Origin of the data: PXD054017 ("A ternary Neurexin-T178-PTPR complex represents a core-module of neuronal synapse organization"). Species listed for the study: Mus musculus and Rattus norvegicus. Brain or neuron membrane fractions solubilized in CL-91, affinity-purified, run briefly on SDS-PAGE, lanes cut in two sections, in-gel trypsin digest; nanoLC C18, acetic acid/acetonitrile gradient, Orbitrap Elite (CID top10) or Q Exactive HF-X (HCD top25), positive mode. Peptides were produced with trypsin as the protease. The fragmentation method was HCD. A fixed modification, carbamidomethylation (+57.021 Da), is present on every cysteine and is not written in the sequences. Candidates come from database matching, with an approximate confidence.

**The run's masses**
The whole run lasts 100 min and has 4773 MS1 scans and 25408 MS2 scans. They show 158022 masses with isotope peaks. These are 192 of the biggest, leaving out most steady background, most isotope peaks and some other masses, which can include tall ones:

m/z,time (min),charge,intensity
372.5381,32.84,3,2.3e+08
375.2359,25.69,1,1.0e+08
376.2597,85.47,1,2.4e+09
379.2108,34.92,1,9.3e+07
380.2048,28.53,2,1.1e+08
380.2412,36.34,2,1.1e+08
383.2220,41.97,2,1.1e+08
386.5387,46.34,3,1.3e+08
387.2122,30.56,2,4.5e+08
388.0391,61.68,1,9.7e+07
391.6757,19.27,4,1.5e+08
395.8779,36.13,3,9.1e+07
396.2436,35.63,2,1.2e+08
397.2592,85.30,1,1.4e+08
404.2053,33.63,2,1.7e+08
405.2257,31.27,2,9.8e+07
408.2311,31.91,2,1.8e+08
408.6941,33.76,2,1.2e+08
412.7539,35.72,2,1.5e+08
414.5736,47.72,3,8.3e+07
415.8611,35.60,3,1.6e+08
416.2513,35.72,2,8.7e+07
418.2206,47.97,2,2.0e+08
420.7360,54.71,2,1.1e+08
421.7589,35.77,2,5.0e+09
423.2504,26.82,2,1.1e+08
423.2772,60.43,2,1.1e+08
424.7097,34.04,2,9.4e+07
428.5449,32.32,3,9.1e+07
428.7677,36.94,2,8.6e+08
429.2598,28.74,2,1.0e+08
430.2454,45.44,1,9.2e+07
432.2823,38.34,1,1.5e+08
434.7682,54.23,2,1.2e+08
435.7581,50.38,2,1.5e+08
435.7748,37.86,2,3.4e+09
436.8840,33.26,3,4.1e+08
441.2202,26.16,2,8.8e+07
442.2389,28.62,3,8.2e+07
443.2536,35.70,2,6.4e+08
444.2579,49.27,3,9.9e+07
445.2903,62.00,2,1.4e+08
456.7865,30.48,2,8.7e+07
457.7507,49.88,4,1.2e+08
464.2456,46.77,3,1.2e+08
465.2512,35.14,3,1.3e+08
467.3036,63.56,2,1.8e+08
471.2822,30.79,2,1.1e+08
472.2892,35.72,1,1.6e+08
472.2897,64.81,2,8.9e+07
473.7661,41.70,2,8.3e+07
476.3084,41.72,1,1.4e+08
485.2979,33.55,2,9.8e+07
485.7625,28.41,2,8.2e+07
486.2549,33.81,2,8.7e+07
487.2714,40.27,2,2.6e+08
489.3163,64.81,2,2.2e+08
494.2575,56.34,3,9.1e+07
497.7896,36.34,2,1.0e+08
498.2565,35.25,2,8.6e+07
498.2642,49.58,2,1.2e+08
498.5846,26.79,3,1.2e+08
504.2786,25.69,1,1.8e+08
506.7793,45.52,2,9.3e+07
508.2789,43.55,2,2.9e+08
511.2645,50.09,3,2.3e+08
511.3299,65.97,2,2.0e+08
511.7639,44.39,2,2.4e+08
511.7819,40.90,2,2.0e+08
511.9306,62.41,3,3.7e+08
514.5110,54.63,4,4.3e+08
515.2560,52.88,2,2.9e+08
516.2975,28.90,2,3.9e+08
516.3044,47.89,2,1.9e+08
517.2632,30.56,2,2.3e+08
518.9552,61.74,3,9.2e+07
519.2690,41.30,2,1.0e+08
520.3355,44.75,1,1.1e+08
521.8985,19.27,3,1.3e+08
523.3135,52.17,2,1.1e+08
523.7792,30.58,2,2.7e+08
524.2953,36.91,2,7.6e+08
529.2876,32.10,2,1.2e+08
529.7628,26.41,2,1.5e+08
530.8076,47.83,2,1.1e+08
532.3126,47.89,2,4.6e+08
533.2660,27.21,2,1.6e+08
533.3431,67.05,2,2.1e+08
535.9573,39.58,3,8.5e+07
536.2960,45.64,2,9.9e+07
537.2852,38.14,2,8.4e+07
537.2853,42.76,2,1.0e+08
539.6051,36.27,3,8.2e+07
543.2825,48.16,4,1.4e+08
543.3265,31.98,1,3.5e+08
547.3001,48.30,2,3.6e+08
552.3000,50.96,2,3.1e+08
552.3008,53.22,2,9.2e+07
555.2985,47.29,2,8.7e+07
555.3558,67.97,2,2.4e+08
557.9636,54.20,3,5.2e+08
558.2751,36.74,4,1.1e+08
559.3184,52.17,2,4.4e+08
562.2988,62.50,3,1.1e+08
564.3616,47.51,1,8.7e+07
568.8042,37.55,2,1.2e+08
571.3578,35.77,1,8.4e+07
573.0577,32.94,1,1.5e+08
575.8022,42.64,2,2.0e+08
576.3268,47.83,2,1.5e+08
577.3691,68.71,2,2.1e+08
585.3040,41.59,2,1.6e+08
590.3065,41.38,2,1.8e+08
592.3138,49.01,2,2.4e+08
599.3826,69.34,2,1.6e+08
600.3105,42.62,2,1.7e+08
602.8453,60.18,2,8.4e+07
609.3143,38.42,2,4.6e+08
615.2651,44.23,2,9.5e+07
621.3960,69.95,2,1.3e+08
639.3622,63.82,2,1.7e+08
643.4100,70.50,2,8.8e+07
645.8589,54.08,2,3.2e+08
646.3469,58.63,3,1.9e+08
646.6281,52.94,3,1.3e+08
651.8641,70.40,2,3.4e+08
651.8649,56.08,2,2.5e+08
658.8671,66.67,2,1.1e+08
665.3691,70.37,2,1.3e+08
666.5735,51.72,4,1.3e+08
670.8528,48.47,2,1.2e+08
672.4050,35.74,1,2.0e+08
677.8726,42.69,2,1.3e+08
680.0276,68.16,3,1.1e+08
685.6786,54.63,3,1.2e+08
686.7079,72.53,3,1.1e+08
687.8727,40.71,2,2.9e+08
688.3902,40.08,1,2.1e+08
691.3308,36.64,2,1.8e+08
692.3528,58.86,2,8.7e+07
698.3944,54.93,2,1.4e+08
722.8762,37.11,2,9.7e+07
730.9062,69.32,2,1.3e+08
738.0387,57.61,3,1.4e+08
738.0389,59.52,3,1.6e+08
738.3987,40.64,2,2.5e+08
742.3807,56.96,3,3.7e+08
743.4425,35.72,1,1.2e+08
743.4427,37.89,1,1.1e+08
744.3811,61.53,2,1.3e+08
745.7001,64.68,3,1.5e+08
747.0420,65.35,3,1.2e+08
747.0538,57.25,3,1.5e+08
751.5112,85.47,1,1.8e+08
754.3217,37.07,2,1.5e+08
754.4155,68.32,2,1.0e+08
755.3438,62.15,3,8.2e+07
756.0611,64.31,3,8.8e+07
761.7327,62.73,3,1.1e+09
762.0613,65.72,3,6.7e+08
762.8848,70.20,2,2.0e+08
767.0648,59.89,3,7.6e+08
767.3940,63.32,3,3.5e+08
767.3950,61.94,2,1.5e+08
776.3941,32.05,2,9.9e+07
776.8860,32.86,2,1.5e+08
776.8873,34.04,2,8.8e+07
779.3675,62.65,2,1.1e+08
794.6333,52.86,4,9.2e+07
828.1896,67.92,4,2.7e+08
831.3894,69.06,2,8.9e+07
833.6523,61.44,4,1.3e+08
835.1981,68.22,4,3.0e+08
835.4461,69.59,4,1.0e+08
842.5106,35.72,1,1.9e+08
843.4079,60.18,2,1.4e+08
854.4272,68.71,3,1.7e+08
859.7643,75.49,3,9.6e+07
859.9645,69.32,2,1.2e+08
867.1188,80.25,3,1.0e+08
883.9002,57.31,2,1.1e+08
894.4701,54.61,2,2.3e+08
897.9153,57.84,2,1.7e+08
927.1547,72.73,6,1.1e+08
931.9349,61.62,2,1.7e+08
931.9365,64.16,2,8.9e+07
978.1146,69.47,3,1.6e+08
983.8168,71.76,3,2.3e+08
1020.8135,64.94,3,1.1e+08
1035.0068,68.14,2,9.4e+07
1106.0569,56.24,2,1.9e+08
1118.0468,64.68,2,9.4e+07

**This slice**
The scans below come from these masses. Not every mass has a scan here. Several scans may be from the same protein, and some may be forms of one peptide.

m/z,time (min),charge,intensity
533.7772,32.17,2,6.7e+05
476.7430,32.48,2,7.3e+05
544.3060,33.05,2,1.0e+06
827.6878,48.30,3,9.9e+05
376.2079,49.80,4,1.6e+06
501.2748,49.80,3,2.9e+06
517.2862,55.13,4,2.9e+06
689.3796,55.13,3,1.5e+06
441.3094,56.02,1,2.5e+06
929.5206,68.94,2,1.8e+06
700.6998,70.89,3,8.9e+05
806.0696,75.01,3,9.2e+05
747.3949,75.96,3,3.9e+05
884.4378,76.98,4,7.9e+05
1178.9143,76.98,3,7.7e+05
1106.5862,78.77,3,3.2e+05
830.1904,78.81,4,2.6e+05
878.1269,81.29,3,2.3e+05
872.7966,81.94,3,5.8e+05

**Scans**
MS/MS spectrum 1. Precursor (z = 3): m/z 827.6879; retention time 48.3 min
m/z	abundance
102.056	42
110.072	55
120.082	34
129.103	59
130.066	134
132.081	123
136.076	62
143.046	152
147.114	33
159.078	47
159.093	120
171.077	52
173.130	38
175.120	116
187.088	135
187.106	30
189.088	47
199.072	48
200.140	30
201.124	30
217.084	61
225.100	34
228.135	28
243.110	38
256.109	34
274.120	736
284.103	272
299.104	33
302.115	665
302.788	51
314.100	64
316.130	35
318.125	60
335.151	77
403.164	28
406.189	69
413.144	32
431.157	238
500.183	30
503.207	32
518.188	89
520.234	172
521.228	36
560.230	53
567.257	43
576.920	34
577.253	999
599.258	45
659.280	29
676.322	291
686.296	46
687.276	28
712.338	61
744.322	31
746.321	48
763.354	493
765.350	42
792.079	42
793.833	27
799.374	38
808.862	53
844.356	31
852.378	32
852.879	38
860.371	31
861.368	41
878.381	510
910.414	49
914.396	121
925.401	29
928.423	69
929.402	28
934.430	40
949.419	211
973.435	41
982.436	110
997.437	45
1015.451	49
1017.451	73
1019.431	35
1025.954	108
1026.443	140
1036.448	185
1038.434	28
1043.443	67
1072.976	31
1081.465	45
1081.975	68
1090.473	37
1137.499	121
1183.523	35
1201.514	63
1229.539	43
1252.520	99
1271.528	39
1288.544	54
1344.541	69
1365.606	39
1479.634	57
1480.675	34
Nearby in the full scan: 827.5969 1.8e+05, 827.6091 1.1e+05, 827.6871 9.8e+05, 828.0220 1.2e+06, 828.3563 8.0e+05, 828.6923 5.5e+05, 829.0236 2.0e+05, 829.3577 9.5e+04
Annotated peaks: 175.12 y1, 335.15 y2, 406.19 y3, 520.23 y4, 577.25 y5, 676.32 y6, 763.35 y7, 878.38 y8, 949.42 y9, 1036.45 y10, 1137.50 y11, 1252.52 y12, 1365.61 y13, 808.86 y15 2+, 852.38 y16 2+, 982.44 y18 2+, 1025.95 y19 2+, 1090.47 y20 2+, 1183.52 y21 2+, 302.12 b2, 431.16 b3, 518.19 b4, 1229.54 b10, 1344.54 b11, 1038.43 b19 2+, 318.13 y2-NH3, 503.21 y4-NH3, 560.23 y5-NH3, 746.32 y7-NH3, 860.37 y8-H2O, 1019.43 y10-NH3, 925.40 y17-NH3 2+, 973.44 y18-H2O 2+, 1017.45 y19-NH3 2+, 1081.47 y20-H2O 2+, 284.10 b2-H2O, 413.14 b3-H2O, 500.18 b4-H2O, 793.83 b14-NH3 2+, 274.12 a2, 403.16 a3, 159.08 internal SA, 171.08 internal TS-H2O, 189.09 internal TS, 199.07 internal ES-H2O, 200.14 internal NL-CO, 217.08 internal ES, 225.10 internal SH, 228.14 internal NL, 243.11 internal GNA, 316.13 internal WE, 599.26 internal PYSHN, 102.06 imm. E, 110.07 imm. H, 136.08 imm. Y, 159.09 imm. W, 852.88 y16 2+ 13C, 1081.98 y20-H2O 2+ 13C
Assignment: DWESPYSHNLDTSADSVGNACR (high)

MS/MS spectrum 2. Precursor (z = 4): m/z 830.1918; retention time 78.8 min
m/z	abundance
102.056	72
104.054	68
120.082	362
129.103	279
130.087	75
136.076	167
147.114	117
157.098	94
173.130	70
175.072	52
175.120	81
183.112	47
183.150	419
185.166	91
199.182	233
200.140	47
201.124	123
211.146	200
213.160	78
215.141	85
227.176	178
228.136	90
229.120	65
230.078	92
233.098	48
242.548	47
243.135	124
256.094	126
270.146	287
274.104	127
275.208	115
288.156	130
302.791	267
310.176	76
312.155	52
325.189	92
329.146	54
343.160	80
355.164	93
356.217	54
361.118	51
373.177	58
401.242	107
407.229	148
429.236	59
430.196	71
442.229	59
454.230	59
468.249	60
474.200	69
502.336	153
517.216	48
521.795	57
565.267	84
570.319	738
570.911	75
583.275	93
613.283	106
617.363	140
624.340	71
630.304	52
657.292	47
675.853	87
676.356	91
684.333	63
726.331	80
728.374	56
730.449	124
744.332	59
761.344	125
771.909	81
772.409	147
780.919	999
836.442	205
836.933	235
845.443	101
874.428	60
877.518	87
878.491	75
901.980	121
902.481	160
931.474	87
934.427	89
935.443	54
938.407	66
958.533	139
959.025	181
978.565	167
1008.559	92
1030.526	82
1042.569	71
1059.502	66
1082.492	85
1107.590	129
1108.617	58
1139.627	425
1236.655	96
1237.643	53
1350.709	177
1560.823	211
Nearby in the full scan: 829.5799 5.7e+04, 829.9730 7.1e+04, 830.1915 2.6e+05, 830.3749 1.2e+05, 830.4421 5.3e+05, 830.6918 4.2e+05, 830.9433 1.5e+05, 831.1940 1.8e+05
Annotated peaks: 147.11 y1, 275.21 y2, 502.34 y4, 617.36 y5, 730.45 y6, 877.52 y7, 978.57 y8, 1107.59 y9, 1236.66 y10, 1350.71 y11, 675.85 y11 2+, 1560.82 y13, 780.92 y13 2+, 845.44 y14 2+, 901.98 y15 2+, 958.53 y16 2+, 175.07 b2, 288.16 b3, 401.24 b4, 630.30 b6, 761.34 b7, 874.43 b8, 931.47 b9, 1030.53 b10, 129.10 y1-H2O, 130.09 y1-NH3, 771.91 y13-H2O 2+, 772.41 y13-NH3 2+, 836.44 y14-H2O 2+, 836.93 y14-NH3 2+, 270.15 b3-H2O, 613.28 b6-NH3, 744.33 b7-NH3, 157.10 internal GV, 173.13 internal SL-CO, 183.11 internal SL-H2O, 183.15 internal PL-CO, 185.17 internal VL-CO, 199.18 internal LL-CO, 200.14 internal LN-CO, 201.12 internal SL, 211.15 internal PL, 213.16 internal VL, 215.14 internal LE-CO, 227.18 internal LL, 228.14 internal LN, 229.12 internal LD, 230.08 internal DN, 243.14 internal LE, 256.09 internal GDT-H2O, 274.10 internal GDT, 325.19 internal PLN, 329.15 internal GVGD, 343.16 internal LDN, 356.22 internal LLE, 361.12 internal DNM, 429.24 internal SLLD, 454.23 internal EPLN, 474.20 internal LDNM, 583.28 internal PLNEE, 102.06 imm. E, 104.05 imm. M, 120.08 imm. F, 676.36 y11 2+ 13C, 902.48 y15 2+ 13C
Assignment: SSLLDNMIGVGDTVLLEPLNEETFIDNLKK (high)

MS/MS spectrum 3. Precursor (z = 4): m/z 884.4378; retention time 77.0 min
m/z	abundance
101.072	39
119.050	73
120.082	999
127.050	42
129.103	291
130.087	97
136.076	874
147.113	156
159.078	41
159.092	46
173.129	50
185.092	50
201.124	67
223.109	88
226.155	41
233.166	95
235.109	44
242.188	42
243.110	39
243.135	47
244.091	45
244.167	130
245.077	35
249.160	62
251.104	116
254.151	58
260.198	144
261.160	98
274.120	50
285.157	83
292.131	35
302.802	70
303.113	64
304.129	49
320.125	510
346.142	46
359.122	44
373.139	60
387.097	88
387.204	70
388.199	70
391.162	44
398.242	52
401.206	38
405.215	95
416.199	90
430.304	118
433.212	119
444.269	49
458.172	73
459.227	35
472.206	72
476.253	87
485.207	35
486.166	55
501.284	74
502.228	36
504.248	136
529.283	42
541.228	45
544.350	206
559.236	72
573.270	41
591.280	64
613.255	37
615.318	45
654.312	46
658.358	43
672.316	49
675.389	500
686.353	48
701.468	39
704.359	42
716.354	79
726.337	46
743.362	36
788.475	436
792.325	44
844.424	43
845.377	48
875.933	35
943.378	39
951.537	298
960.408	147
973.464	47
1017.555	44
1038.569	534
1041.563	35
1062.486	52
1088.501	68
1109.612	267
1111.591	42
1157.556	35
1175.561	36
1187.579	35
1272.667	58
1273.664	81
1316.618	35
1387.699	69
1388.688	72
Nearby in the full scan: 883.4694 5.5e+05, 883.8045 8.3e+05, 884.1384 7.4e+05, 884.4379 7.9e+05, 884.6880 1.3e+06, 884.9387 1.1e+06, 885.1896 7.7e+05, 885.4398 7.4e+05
Annotated peaks: 147.11 y1, 260.20 y2, 430.30 y4, 544.35 y5, 675.39 y6, 788.48 y7, 951.54 y8, 1038.57 y9, 1109.61 y10, 1272.67 y11, 1387.70 y12, 320.13 b3, 433.21 b4, 504.25 b5, 591.28 b6, 704.36 b7, 1062.49 b10, 1175.56 b11, 129.10 y1-H2O, 130.09 y1-NH3, 242.19 y2-H2O, 658.36 y6-NH3, 573.27 b6-H2O, 686.35 b7-H2O, 1157.56 b11-H2O, 292.13 a3, 405.22 a4, 476.25 a5, 159.08 internal AS, 173.13 internal SL-CO, 201.12 internal SL, 223.11 internal SY-CO, 226.16 internal KP, 233.17 internal FL-CO, 235.11 internal YA, 243.11 internal NQ, 243.14 internal LE, 244.09 internal EN, 245.08 internal ED, 251.10 internal SY, 261.16 internal FL, 285.16 internal NGI, 303.11 internal MNG, 359.12 internal END, 373.14 internal QED, 398.24 internal NGII, 401.21 internal ASLE, 416.20 internal IMNG, 472.21 internal LEND, 485.21 internal YASY, 101.07 imm. Q, 120.08 imm. F, 136.08 imm. Y, 1273.66 y11 13C
Assignment: GDFLASLENDIKPAFGTNQEDYASYIMNGIIK (high)

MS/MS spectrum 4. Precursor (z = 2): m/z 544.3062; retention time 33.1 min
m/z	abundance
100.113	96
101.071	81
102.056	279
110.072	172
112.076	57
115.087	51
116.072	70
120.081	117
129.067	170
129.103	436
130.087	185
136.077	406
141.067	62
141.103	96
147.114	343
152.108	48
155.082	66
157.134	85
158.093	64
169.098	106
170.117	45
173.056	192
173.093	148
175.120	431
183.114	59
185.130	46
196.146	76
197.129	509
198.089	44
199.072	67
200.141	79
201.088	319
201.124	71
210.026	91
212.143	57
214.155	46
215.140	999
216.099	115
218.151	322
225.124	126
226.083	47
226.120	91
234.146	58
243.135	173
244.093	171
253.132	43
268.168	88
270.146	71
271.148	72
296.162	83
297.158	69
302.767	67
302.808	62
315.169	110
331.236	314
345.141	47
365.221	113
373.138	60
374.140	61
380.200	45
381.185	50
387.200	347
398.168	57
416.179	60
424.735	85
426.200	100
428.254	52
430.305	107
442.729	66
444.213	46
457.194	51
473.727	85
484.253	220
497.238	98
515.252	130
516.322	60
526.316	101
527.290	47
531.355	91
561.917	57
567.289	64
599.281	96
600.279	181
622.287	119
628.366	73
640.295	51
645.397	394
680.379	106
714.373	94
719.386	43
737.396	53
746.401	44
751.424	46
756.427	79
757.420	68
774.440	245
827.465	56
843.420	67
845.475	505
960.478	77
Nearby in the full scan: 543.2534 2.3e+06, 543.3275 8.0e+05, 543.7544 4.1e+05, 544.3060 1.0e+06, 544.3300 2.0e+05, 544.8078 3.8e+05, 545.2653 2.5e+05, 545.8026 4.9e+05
Annotated peaks: 147.11 y1, 218.15 y2, 331.24 y3, 430.31 y4, 531.36 y5, 645.40 y6, 774.44 y7, 845.48 y8, 243.14 b2, 129.10 y1-H2O, 130.09 y1-NH3, 200.14 y2-H2O, 201.12 y2-NH3, 628.37 y6-NH3, 756.43 y7-H2O, 757.42 y7-NH3, 827.47 y8-H2O, 225.12 b2-H2O, 296.16 b3-H2O, 640.30 b6-H2O, 102.06 a1, 215.14 a2, 297.16 internal NTV-H2O, 315.17 internal NTV, 345.14 internal ENT, 416.18 internal AENT, 428.25 internal NTVI, 444.21 internal ENTV
Assignment: ELAENTVIAK (high)
Apparently also in the isolation window: DGAELPDPDR (2+), giving 173.06 b2, 175.12 y1, 244.09 b3, 373.14 b4, 387.20 y3, 599.28 y5

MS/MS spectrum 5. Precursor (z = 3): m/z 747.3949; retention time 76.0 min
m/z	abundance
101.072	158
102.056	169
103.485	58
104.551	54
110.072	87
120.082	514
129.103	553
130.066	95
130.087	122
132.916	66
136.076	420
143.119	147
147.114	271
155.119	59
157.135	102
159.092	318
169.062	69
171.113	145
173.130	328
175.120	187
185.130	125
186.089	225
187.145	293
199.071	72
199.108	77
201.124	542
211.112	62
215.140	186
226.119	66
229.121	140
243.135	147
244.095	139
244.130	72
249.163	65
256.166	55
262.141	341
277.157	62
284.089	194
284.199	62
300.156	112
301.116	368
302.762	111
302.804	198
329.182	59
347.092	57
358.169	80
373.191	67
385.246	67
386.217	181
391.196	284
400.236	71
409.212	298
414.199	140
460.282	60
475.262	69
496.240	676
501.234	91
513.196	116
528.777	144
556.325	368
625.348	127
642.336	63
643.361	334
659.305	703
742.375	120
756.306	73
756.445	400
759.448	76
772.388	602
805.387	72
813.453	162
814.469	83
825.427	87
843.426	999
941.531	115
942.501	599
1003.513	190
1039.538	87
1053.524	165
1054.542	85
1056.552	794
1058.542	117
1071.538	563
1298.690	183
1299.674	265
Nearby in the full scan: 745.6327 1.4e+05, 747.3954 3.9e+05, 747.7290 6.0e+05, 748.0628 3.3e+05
Annotated peaks: 147.11 y1, 262.14 y2, 409.21 y3, 496.24 y4, 659.31 y5, 772.39 y6, 843.43 y7, 942.50 y8, 1071.54 y9, 386.22 b3, 556.33 b5, 643.36 b6, 756.45 b7, 813.45 b8, 941.53 b9, 1056.55 b10, 528.78 b10 2+, 1298.69 b12, 129.10 y1-H2O, 130.09 y1-NH3, 244.13 y2-H2O, 391.20 y3-H2O, 825.43 y7-H2O, 1053.52 y9-H2O, 625.35 b6-H2O, 1039.54 b10-NH3, 143.12 internal GL-CO, 157.14 internal AL-CO, 171.11 internal GL, 173.13 internal LS-CO, 185.13 internal AL, 186.09 internal GQ, 201.12 internal LS, 215.14 internal IE-CO, 229.12 internal DI, 243.14 internal IE, 244.10 internal QD, 249.16 internal LY-CO, 277.16 internal LY, 284.20 internal VAL, 300.16 internal EVA, 301.12 internal GQD, 329.18 internal AGLS, 414.20 internal IGQD, 513.20 internal YSFD, 101.07 imm. Q, 102.06 imm. E, 120.08 imm. F, 136.08 imm. Y, 159.09 imm. W
Assignment: KWAGLSIGQDIEVALYSFDK (high)

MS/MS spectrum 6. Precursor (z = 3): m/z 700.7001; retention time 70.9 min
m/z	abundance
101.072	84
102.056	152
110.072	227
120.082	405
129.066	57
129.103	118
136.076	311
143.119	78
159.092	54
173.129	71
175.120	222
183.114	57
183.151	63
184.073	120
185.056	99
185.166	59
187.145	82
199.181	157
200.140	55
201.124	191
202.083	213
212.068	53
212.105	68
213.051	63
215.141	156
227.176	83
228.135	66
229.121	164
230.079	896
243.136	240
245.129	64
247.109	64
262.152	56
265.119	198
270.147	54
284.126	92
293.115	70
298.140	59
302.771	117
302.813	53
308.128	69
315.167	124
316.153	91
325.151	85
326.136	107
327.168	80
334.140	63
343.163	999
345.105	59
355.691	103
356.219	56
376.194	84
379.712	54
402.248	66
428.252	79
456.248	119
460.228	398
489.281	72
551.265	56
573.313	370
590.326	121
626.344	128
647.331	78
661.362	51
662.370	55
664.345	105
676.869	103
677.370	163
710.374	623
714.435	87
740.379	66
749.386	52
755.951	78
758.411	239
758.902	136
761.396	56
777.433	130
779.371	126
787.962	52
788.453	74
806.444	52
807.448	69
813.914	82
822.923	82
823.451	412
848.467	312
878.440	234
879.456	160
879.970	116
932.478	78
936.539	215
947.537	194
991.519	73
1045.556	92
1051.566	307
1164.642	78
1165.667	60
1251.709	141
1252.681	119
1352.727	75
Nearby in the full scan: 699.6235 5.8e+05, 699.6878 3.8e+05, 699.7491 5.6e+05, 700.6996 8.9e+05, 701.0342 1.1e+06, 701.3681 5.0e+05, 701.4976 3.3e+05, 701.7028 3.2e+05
Annotated peaks: 175.12 y1, 460.23 y4, 573.31 y5, 710.37 y6, 355.69 y6 2+, 823.45 y7, 936.54 y8, 1051.57 y9, 1164.64 y10, 626.34 y11 2+, 1352.73 y12, 676.87 y12 2+, 758.41 y13 2+, 822.92 y14 2+, 879.46 y15 2+, 230.08 b2, 343.16 b3, 456.25 b4, 749.39 y13-H2O 2+, 813.91 y14-H2O 2+, 212.07 b2-H2O, 213.05 b2-NH3, 325.15 b3-H2O, 326.14 b3-NH3, 202.08 a2, 315.17 a3, 428.25 a4, 173.13 internal SL-CO, 183.11 internal SL-H2O, 199.18 internal LL-CO, 201.12 internal SL, 215.14 internal LE-CO, 227.18 internal LL, 229.12 internal DL, 243.14 internal LE, 247.11 internal YT-H2O, 265.12 internal YT, 293.12 internal EY, 298.14 internal SLD-H2O, 316.15 internal SLD, 356.22 internal LLE, 102.06 imm. E, 110.07 imm. H, 136.08 imm. Y, 677.37 y12 2+ 13C
Assignment: NDLLEYTSLDLLHLGNNR (high)

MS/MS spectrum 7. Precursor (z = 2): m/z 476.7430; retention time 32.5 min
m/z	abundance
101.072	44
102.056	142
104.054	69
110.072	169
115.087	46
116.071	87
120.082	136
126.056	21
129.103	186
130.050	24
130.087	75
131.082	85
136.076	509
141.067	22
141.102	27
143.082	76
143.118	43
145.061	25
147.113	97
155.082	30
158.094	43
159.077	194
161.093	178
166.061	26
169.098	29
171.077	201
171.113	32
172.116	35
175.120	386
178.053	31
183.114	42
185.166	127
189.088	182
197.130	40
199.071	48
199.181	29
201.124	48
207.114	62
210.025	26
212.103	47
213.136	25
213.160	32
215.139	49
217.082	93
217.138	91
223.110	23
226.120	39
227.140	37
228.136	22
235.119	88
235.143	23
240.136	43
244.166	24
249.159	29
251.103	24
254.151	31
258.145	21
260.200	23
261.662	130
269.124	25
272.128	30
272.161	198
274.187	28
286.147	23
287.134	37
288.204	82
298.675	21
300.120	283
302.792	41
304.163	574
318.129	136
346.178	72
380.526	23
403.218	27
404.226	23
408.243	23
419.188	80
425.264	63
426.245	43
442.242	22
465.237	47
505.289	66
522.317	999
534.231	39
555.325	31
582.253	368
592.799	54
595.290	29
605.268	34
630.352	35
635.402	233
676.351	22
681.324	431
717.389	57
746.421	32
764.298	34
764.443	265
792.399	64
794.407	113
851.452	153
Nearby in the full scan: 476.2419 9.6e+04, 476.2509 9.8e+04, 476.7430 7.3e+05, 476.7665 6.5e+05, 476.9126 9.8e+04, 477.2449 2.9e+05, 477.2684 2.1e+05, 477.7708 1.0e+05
Annotated peaks: 175.12 y1, 304.16 y2, 419.19 y3, 582.25 y4, 681.32 y5, 794.41 y6, 159.08 b2, 272.16 b3, 158.09 y1-NH3, 287.13 y2-NH3, 141.07 b2-H2O, 254.15 b3-H2O, 131.08 a2, 244.17 a3, 102.06 imm. E, 136.08 imm. Y
Assignment: TGLVYDER (high)
Apparently also in the isolation window: TSELPHLR (2+), giving 189.09 b2, 288.20 y2, 318.13 b3, 425.26 y3, 522.32 y4, 635.40 y5, 764.44 y6

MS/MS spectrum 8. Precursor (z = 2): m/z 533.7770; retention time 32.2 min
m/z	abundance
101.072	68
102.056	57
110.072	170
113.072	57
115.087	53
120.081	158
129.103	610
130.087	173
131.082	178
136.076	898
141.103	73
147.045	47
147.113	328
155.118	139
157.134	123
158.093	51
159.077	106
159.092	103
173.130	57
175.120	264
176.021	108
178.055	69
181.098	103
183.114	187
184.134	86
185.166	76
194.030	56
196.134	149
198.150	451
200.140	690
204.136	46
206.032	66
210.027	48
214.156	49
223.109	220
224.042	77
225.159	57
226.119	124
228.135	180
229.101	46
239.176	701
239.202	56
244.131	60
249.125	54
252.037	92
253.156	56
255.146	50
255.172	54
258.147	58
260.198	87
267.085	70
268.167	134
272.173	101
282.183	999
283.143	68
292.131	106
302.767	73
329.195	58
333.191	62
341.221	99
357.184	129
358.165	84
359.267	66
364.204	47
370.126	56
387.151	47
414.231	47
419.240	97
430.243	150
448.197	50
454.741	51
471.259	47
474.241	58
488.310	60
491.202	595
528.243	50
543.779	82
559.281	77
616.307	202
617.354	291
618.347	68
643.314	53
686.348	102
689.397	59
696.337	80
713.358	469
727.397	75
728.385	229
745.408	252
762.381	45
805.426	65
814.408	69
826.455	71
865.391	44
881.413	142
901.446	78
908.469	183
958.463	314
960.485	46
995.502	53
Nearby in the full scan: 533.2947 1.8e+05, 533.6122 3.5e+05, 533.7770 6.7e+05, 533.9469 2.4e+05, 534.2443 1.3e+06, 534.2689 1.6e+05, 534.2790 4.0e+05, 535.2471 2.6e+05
Annotated peaks: 147.11 y1, 260.20 y2, 359.27 y3, 488.31 y4, 617.35 y5, 745.41 y6, 908.47 y7, 454.74 y7 2+, 995.50 y8, 159.08 b2, 129.10 y1-H2O, 130.09 y1-NH3, 727.40 y6-H2O, 728.39 y6-NH3, 364.20 y6-H2O 2+, 131.08 a2, 358.17 internal EEV, 387.15 internal QEE, 101.07 imm. Q, 102.06 imm. E, 136.08 imm. Y
Assignment: ASYQEEVIK (high)

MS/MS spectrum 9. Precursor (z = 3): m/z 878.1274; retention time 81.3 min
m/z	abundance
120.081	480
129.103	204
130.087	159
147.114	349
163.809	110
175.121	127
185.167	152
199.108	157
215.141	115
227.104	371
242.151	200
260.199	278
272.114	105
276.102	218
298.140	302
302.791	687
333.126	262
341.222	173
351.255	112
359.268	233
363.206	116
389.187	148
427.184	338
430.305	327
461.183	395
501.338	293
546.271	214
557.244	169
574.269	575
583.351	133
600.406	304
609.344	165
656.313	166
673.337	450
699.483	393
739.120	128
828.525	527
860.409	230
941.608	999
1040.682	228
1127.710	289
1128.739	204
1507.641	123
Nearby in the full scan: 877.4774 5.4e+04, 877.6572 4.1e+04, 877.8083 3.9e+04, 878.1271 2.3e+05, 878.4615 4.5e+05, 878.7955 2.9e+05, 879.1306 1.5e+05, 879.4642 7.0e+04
Annotated peaks: 147.11 y1, 260.20 y2, 359.27 y3, 430.31 y4, 501.34 y5, 600.41 y6, 699.48 y7, 828.53 y8, 941.61 y9, 1040.68 y10, 1127.71 y11, 333.13 b3, 461.18 b4, 574.27 b5, 673.34 b6, 129.10 y1-H2O, 130.09 y1-NH3, 557.24 b5-NH3, 656.31 b6-NH3, 860.41 b8-NH3, 546.27 a5, 199.11 internal PE-CO, 227.10 internal PE, 242.15 internal QI, 276.10 internal M[Oxidation]Q, 298.14 internal PEA, 341.22 internal QIV, 389.19 internal M[Oxidation]QI, 427.18 internal PEAE, 120.08 imm. F
Assignment: NAM[Oxidation]QIVGFSDPEAESVLEVVAAVLK (high)

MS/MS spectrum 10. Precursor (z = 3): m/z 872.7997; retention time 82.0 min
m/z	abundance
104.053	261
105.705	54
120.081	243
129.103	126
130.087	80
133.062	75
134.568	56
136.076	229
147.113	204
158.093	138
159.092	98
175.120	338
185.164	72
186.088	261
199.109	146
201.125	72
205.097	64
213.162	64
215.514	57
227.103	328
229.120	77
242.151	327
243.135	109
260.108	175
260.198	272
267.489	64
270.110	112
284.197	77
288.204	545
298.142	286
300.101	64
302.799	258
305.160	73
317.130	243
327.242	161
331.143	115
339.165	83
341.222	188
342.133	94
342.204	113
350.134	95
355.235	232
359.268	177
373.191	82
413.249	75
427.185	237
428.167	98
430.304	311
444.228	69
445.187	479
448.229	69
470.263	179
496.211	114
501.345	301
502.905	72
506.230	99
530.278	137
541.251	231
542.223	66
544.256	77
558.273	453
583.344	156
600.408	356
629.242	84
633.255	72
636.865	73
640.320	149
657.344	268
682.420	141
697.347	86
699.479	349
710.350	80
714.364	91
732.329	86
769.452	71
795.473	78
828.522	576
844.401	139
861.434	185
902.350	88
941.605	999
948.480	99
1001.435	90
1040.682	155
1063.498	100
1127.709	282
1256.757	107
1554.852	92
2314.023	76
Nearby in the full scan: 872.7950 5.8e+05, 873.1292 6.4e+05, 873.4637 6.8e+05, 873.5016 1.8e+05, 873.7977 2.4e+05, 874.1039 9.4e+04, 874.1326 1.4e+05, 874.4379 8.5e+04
Compared with scan 9, the neutral mass is about 15.98 Da lighter. Recurring here: that scan's y4, y5, y6, y7, y8, y9, y10 and y11. Shifted by that mass: scan 9's b5 to 558.27, b6 to 657.34.
Annotated peaks: 147.11 y1, 260.20 y2, 359.27 y3, 430.30 y4, 501.35 y5, 600.41 y6, 699.48 y7, 828.52 y8, 941.61 y9, 1040.68 y10, 1127.71 y11, 1256.76 y12, 186.09 b2, 317.13 b3, 445.19 b4, 558.27 b5, 657.34 b6, 714.36 b7, 861.43 b8, 1063.50 b10, 129.10 y1-H2O, 130.09 y1-NH3, 300.10 b3-NH3, 428.17 b4-NH3, 541.25 b5-NH3, 640.32 b6-NH3, 697.35 b7-NH3, 844.40 b8-NH3, 158.09 a2, 530.28 a5, 185.16 internal IV-CO, 199.11 internal PE-CO, 201.13 internal EV-CO, 205.10 internal GF, 213.16 internal IV, 227.10 internal PE, 229.12 internal EV, 242.15 internal QI, 243.14 internal LE, 260.11 internal MQ, 284.20 internal AVL, 298.14 internal PEA, 331.14 internal AMQ, 341.22 internal QIV, 342.13 internal DPE, 342.20 internal VLE, 350.13 internal FSD, 355.24 internal AAVL, 373.19 internal MQI, 427.19 internal PEAE, 444.23 internal AMQI, 104.05 imm. M, 120.08 imm. F
Assignment: NAMQIVGFSDPEAESVLEVVAAVLK (high)

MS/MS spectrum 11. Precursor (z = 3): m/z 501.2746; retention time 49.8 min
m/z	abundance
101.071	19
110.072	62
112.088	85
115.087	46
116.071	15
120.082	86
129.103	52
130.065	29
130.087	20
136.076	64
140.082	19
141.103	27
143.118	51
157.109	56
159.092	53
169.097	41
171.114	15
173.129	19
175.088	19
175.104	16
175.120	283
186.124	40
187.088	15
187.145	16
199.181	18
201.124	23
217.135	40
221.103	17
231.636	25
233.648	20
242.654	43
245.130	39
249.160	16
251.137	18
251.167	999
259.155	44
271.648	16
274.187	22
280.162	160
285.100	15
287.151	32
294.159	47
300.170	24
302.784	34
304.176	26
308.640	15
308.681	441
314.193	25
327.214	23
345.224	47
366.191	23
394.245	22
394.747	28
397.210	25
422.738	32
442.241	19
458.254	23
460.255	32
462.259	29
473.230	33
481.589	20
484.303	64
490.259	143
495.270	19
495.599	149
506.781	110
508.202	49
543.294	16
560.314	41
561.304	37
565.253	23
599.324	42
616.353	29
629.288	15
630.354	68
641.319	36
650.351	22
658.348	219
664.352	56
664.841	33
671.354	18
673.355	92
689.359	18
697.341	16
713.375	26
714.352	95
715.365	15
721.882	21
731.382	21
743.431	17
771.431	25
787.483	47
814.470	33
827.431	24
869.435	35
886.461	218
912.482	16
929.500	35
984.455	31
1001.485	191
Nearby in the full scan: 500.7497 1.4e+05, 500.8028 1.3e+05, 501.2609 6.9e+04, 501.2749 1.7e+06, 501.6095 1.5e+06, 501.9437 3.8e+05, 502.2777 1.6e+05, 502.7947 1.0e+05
Annotated peaks: 175.12 y1, 251.17 y4 2+, 616.35 y5, 308.68 y5 2+, 731.38 y6, 366.19 y6 2+, 422.74 y7 2+, 458.25 y8 2+, 506.78 y9 2+, 673.36 y11 2+, 304.18 b2, 490.26 b3, 294.16 b4 2+, 658.35 b5, 771.43 b6, 886.46 b7, 1001.49 b8, 664.35 b11 2+, 157.11 y1-H2O, 314.19 y2-NH3, 484.30 y4-NH3, 242.65 y4-NH3 2+, 599.32 y5-NH3, 300.17 y5-NH3 2+, 713.38 y6-H2O, 714.35 y6-NH3, 827.43 y7-NH3, 664.84 y11-NH3 2+, 287.15 b2-NH3, 473.23 b3-NH3, 641.32 b5-NH3, 869.44 b7-NH3, 984.46 b8-NH3, 462.26 a3, 630.35 a5, 495.27 parent-H2O 3+, 495.60 parent-NH3 3+, 141.10 internal PA-CO, 143.12 internal GL-CO, 169.10 internal PA, 171.11 internal GL, 327.21 internal GLR, 397.21 internal PAID, 442.24 internal DGLR, 112.09 imm. R-NH3, 120.08 imm. F, 159.09 imm. W
Assignment: RFWPAIDDGLRR (high)

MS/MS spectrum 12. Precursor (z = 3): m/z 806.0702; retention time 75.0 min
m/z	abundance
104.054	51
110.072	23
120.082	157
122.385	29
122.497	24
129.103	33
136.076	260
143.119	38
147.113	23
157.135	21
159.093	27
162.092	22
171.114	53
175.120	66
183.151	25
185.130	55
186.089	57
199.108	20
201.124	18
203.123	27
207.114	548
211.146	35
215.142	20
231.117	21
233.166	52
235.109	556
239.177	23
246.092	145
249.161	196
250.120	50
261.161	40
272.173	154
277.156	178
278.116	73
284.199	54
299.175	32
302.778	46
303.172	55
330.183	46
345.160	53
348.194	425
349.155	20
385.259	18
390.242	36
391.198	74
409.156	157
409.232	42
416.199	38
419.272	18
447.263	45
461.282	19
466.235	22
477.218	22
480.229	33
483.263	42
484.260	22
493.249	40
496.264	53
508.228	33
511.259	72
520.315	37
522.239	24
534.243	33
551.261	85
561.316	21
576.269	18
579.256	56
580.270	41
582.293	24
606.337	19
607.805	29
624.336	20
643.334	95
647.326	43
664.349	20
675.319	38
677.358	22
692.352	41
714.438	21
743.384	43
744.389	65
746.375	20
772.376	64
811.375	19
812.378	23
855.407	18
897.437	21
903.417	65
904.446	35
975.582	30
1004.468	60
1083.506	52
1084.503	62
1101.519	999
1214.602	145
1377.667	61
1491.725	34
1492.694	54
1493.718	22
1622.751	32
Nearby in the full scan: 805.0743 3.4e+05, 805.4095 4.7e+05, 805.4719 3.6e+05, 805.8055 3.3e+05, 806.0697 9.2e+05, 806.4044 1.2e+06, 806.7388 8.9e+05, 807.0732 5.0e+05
Annotated peaks: 175.12 y1, 272.17 y2, 409.23 y3, 496.26 y4, 643.33 y5, 772.38 y6, 903.42 y7, 1004.47 y8, 1101.52 y9, 551.26 y9 2+, 1214.60 y10, 607.81 y10 2+, 1377.67 y11, 1622.75 y13, 235.11 b2, 348.19 b3, 511.26 b4, 624.34 b5, 1083.51 y9-H2O, 330.18 b3-H2O, 493.25 b4-H2O, 606.34 b5-H2O, 207.11 a2, 483.26 a4, 143.12 internal AV-CO, 157.14 internal IA-CO, 171.11 internal AV, 183.15 internal LP-CO, 185.13 internal IA, 199.11 internal PT, 203.12 internal VM-CO, 211.15 internal LP, 231.12 internal VM, 233.17 internal FI-CO, 246.09 internal MN, 249.16 internal IY-CO, 250.12 internal NY-CO, 261.16 internal FI, 277.16 internal IY, 278.12 internal NY, 284.20 internal IAV, 345.16 internal VMN, 390.24 internal IYI, 391.20 internal NYL, 409.16 internal MNY, 416.20 internal AVMN, 447.26 internal YIAV, 508.23 internal VMNY, 522.24 internal MNYL, 104.05 imm. M, 110.07 imm. H, 120.08 imm. F, 136.08 imm. Y, 1084.50 y9-H2O 13C
Assignment: SFIYIAVMNYLPTMEFSHPR (high)

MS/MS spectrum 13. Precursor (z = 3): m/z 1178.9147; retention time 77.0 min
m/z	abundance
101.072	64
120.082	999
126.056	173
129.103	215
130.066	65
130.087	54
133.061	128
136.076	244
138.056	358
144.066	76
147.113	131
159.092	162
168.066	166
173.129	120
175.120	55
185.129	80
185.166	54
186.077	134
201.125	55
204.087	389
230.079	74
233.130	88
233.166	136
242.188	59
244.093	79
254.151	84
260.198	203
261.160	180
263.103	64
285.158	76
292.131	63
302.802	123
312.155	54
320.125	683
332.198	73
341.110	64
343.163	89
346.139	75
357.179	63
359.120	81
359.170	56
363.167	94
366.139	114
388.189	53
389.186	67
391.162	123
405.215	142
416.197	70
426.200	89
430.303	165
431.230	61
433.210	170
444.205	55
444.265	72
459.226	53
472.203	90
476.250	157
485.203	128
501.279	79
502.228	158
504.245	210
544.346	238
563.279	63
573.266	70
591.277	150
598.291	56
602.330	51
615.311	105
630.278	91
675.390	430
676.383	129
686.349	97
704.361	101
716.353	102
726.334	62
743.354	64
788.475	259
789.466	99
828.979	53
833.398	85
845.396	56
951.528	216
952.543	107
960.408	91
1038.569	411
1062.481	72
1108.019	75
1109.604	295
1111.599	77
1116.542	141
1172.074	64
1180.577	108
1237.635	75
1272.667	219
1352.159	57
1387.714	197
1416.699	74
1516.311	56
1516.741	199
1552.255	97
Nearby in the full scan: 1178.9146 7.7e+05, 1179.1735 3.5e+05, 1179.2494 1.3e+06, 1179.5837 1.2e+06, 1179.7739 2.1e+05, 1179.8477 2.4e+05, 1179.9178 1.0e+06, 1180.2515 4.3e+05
Same neutral mass as scan 3, at another charge and at about the same time. The peaks in common include scan 3's y5, y6, y7, y8, y9, y10, y11 and y12.
Annotated peaks: 147.11 y1, 260.20 y2, 430.30 y4, 544.35 y5, 675.39 y6, 788.48 y7, 951.53 y8, 1038.57 y9, 1109.60 y10, 1272.67 y11, 1387.71 y12, 1516.74 y13, 1116.54 y20 2+, 1180.58 y21 2+, 320.13 b3, 433.21 b4, 504.25 b5, 591.28 b6, 704.36 b7, 833.40 b8, 1062.48 b10, 129.10 y1-H2O, 130.09 y1-NH3, 242.19 y2-H2O, 1108.02 y20-NH3 2+, 1172.07 y21-NH3 2+, 573.27 b6-H2O, 686.35 b7-H2O, 292.13 a3, 405.22 a4, 476.25 a5, 173.13 internal SL-CO, 185.13 internal LA, 201.13 internal SL, 230.08 internal ND, 233.17 internal FL-CO, 244.09 internal EN, 261.16 internal FL, 263.10 internal DF, 285.16 internal NGI, 332.20 internal FLA, 341.11 internal END-H2O, 343.16 internal NDI, 357.18 internal LEN, 359.12 internal END, 416.20 internal IMNG, 444.27 internal KPAF, 472.20 internal LEND, 485.20 internal YASY, 101.07 imm. Q, 120.08 imm. F, 136.08 imm. Y
Assignment: GDFLASLENDIKPAFGTNQEDYASYIMNGIIK (high)

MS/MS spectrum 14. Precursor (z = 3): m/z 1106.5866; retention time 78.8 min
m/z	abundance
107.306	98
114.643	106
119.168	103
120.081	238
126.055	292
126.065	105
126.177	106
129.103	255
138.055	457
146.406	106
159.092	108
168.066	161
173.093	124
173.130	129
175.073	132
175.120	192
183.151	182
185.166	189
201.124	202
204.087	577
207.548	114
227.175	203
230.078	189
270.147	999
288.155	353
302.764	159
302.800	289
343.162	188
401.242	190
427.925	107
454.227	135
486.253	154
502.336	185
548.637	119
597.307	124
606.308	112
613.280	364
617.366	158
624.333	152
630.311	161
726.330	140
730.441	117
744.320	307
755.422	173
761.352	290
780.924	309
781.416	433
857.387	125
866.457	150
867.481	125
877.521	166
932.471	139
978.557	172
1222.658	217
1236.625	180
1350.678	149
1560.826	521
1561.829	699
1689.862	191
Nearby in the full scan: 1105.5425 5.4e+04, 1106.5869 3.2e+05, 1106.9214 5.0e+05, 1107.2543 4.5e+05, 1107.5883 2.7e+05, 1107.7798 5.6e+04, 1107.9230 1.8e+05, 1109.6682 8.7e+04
The same neutral mass as scan 2, in a different charge state and at about the same time. Recurring here: scan 2's b7, y4, y5, y6, y7, y8, y13 and y13 2+.
Annotated peaks: 502.34 y4, 617.37 y5, 730.44 y6, 877.52 y7, 978.56 y8, 1236.63 y10, 1350.68 y11, 1560.83 y13, 780.92 y13 2+, 1689.86 y14, 1222.66 y22 2+, 175.07 b2, 288.16 b3, 401.24 b4, 630.31 b6, 761.35 b7, 129.10 y1-H2O, 270.15 b3-H2O, 613.28 b6-NH3, 744.32 b7-NH3, 173.13 internal SL-CO, 201.12 internal SL, 227.18 internal LL, 230.08 internal DN, 343.16 internal LDN, 120.08 imm. F, 1561.83 y13 13C
Assignment: SSLLDNMIGVGDTVLLEPLNEETFIDNLKK (high)

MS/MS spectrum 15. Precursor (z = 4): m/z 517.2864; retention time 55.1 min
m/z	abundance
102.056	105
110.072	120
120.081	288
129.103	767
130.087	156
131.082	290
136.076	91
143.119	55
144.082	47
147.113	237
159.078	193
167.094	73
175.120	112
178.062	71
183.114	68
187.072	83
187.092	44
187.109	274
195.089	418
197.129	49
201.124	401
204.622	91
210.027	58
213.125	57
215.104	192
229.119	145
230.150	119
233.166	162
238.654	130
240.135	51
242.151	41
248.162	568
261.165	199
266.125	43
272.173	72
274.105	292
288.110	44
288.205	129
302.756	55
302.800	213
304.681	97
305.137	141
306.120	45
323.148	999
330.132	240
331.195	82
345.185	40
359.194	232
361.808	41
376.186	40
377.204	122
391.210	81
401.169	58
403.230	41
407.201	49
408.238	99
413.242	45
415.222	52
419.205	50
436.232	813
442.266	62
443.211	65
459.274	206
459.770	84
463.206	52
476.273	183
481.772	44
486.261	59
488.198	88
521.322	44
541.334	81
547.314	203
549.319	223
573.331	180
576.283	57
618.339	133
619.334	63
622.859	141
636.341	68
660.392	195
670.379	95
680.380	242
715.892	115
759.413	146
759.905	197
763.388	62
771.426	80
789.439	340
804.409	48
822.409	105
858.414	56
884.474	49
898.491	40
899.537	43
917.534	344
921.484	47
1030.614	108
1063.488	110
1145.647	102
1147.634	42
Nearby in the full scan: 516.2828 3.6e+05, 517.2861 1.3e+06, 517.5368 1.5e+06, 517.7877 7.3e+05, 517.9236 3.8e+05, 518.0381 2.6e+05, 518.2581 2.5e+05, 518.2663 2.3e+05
Annotated peaks: 147.11 y1, 248.16 y2, 377.20 y3, 476.27 y4, 547.31 y5, 660.39 y6, 789.44 y7, 917.53 y8, 459.27 y8 2+, 1030.61 y9, 1145.65 y10, 573.33 y10 2+, 622.86 y11 2+, 680.38 y12 2+, 715.89 y13 2+, 759.41 y14 2+, 670.38 y18 3+, 195.09 b2, 323.15 b3, 436.23 b4, 549.32 b5, 636.34 b6, 822.41 b8, 921.48 b9, 129.10 y1-H2O, 130.09 y1-NH3, 230.15 y2-H2O, 359.19 y3-H2O, 771.43 y7-H2O, 899.54 y8-H2O, 305.14 b3-H2O, 306.12 b3-NH3, 419.21 b4-NH3, 618.34 b6-H2O, 345.19 b7-H2O 2+, 804.41 b8-H2O, 167.09 a2, 408.24 a4, 521.32 a5, 131.08 internal SA-CO, 159.08 internal SA, 183.11 internal LS-H2O, 187.07 internal AD, 187.11 internal DV-CO, 201.12 internal LS, 215.10 internal DV, 229.12 internal DI, 242.15 internal QL, 266.13 internal HQ, 274.11 internal SAD, 330.13 internal DVD, 401.17 internal ADVD, 413.24 internal ELAV, 442.27 internal QLLS, 486.26 internal DIKE, 102.06 imm. E, 110.07 imm. H
Assignment: GHQLLSADVDIKELAVETK (high)

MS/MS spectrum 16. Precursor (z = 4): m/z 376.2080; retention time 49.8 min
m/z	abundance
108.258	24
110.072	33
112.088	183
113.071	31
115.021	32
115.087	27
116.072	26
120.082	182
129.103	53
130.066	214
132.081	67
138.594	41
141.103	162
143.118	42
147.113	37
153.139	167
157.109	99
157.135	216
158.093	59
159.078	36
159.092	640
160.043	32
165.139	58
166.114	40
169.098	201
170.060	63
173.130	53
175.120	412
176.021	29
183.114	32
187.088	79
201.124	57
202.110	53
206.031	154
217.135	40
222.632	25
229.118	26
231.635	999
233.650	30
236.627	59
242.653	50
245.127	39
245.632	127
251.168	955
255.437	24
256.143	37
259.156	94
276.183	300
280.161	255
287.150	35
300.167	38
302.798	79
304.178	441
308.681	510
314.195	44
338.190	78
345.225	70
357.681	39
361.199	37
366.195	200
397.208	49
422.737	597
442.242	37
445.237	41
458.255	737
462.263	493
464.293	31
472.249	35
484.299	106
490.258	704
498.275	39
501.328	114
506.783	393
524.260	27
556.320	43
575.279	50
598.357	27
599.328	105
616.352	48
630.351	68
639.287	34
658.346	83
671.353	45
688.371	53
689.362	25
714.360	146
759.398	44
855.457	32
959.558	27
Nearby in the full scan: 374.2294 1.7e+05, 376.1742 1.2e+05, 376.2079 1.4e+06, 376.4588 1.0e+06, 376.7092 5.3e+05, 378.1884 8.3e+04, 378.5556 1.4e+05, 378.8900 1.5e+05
The same neutral mass as scan 11, in a different charge state and at about the same time. The peaks in common include scan 11's y1, y4 2+, y5, y5 2+, y6 2+, y7 2+, y8 2+ and y9 2+.
Annotated peaks: 175.12 y1, 166.11 y2 2+, 501.33 y4, 251.17 y4 2+, 616.35 y5, 308.68 y5 2+, 366.20 y6 2+, 422.74 y7 2+, 458.26 y8 2+, 506.78 y9 2+, 338.19 y9 3+, 304.18 b2, 490.26 b3, 245.63 b3 2+, 658.35 b5, 157.11 y1-H2O, 158.09 y1-NH3, 314.20 y2-NH3, 484.30 y4-NH3, 242.65 y4-NH3 2+, 599.33 y5-NH3, 300.17 y5-NH3 2+, 714.36 y6-NH3, 357.68 y6-NH3 2+, 287.15 b2-NH3, 472.25 b3-H2O, 236.63 b3-H2O 2+, 276.18 a2, 462.26 a3, 630.35 a5, 141.10 internal PA-CO, 169.10 internal PA, 201.12 internal ID-CO, 229.12 internal ID, 397.21 internal PAID, 442.24 internal DGLR, 112.09 imm. R-NH3, 120.08 imm. F, 159.09 imm. W
Assignment: RFWPAIDDGLRR (high)

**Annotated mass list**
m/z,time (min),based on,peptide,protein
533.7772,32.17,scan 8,ASYQEEVIK,Adcy9
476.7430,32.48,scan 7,TGLVYDER,Hdac6
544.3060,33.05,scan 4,ELAENTVIAK,Tars3
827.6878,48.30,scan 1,DWESPYSHNLDTSADSVGNACR,Pld3
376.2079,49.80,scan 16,RFWPAIDDGLRR,Pld3
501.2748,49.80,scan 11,RFWPAIDDGLRR,Pld3
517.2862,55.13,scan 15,GHQLLSADVDIKELAVETK,Nsf
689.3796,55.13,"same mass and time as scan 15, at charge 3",GHQLLSADVDIKELAVETK,Nsf
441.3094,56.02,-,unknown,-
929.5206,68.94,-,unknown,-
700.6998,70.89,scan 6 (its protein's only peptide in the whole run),NDLLEYTSLDLLHLGNNR,Slitrk2 (rests on one peptide)
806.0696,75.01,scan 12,SFIYIAVMNYLPTMEFSHPR,Pld3
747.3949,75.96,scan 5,KWAGLSIGQDIEVALYSFDK,Nsf
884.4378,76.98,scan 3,GDFLASLENDIKPAFGTNQEDYASYIMNGIIK,Nsf
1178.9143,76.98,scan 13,GDFLASLENDIKPAFGTNQEDYASYIMNGIIK,Nsf
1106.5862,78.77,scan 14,SSLLDNMIGVGDTVLLEPLNEETFIDNLKK,Myo1b
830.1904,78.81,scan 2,SSLLDNMIGVGDTVLLEPLNEETFIDNLKK,Myo1b
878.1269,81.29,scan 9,NAM[Oxidation]QIVGFSDPEAESVLEVVAAVLK,Myo1b
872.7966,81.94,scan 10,NAMQIVGFSDPEAESVLEVVAAVLK,Myo1b

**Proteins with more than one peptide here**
- Scans 1, 11, 12 and 16: 3 peptides of 5'-3' exonuclease PLD3 (Pld3, Q5FVH2, Rattus norvegicus). These scans cover residues 318-349 and 465-486 of its 488 residues.
- Scans 2, 9, 10 and 14: 2 peptides of Unconventional myosin-Ib (Myo1b, Q05096, Rattus norvegicus). These scans cover residues 8-37 and 256-280 of its 1136 residues.
- Scans 3, 5, 13 and 15: 3 peptides of Vesicle-fusing ATPase (Nsf, Q9QUL6, Rattus norvegicus). These scans cover residues 68-87, 416-434 and 478-509 of its 744 residues.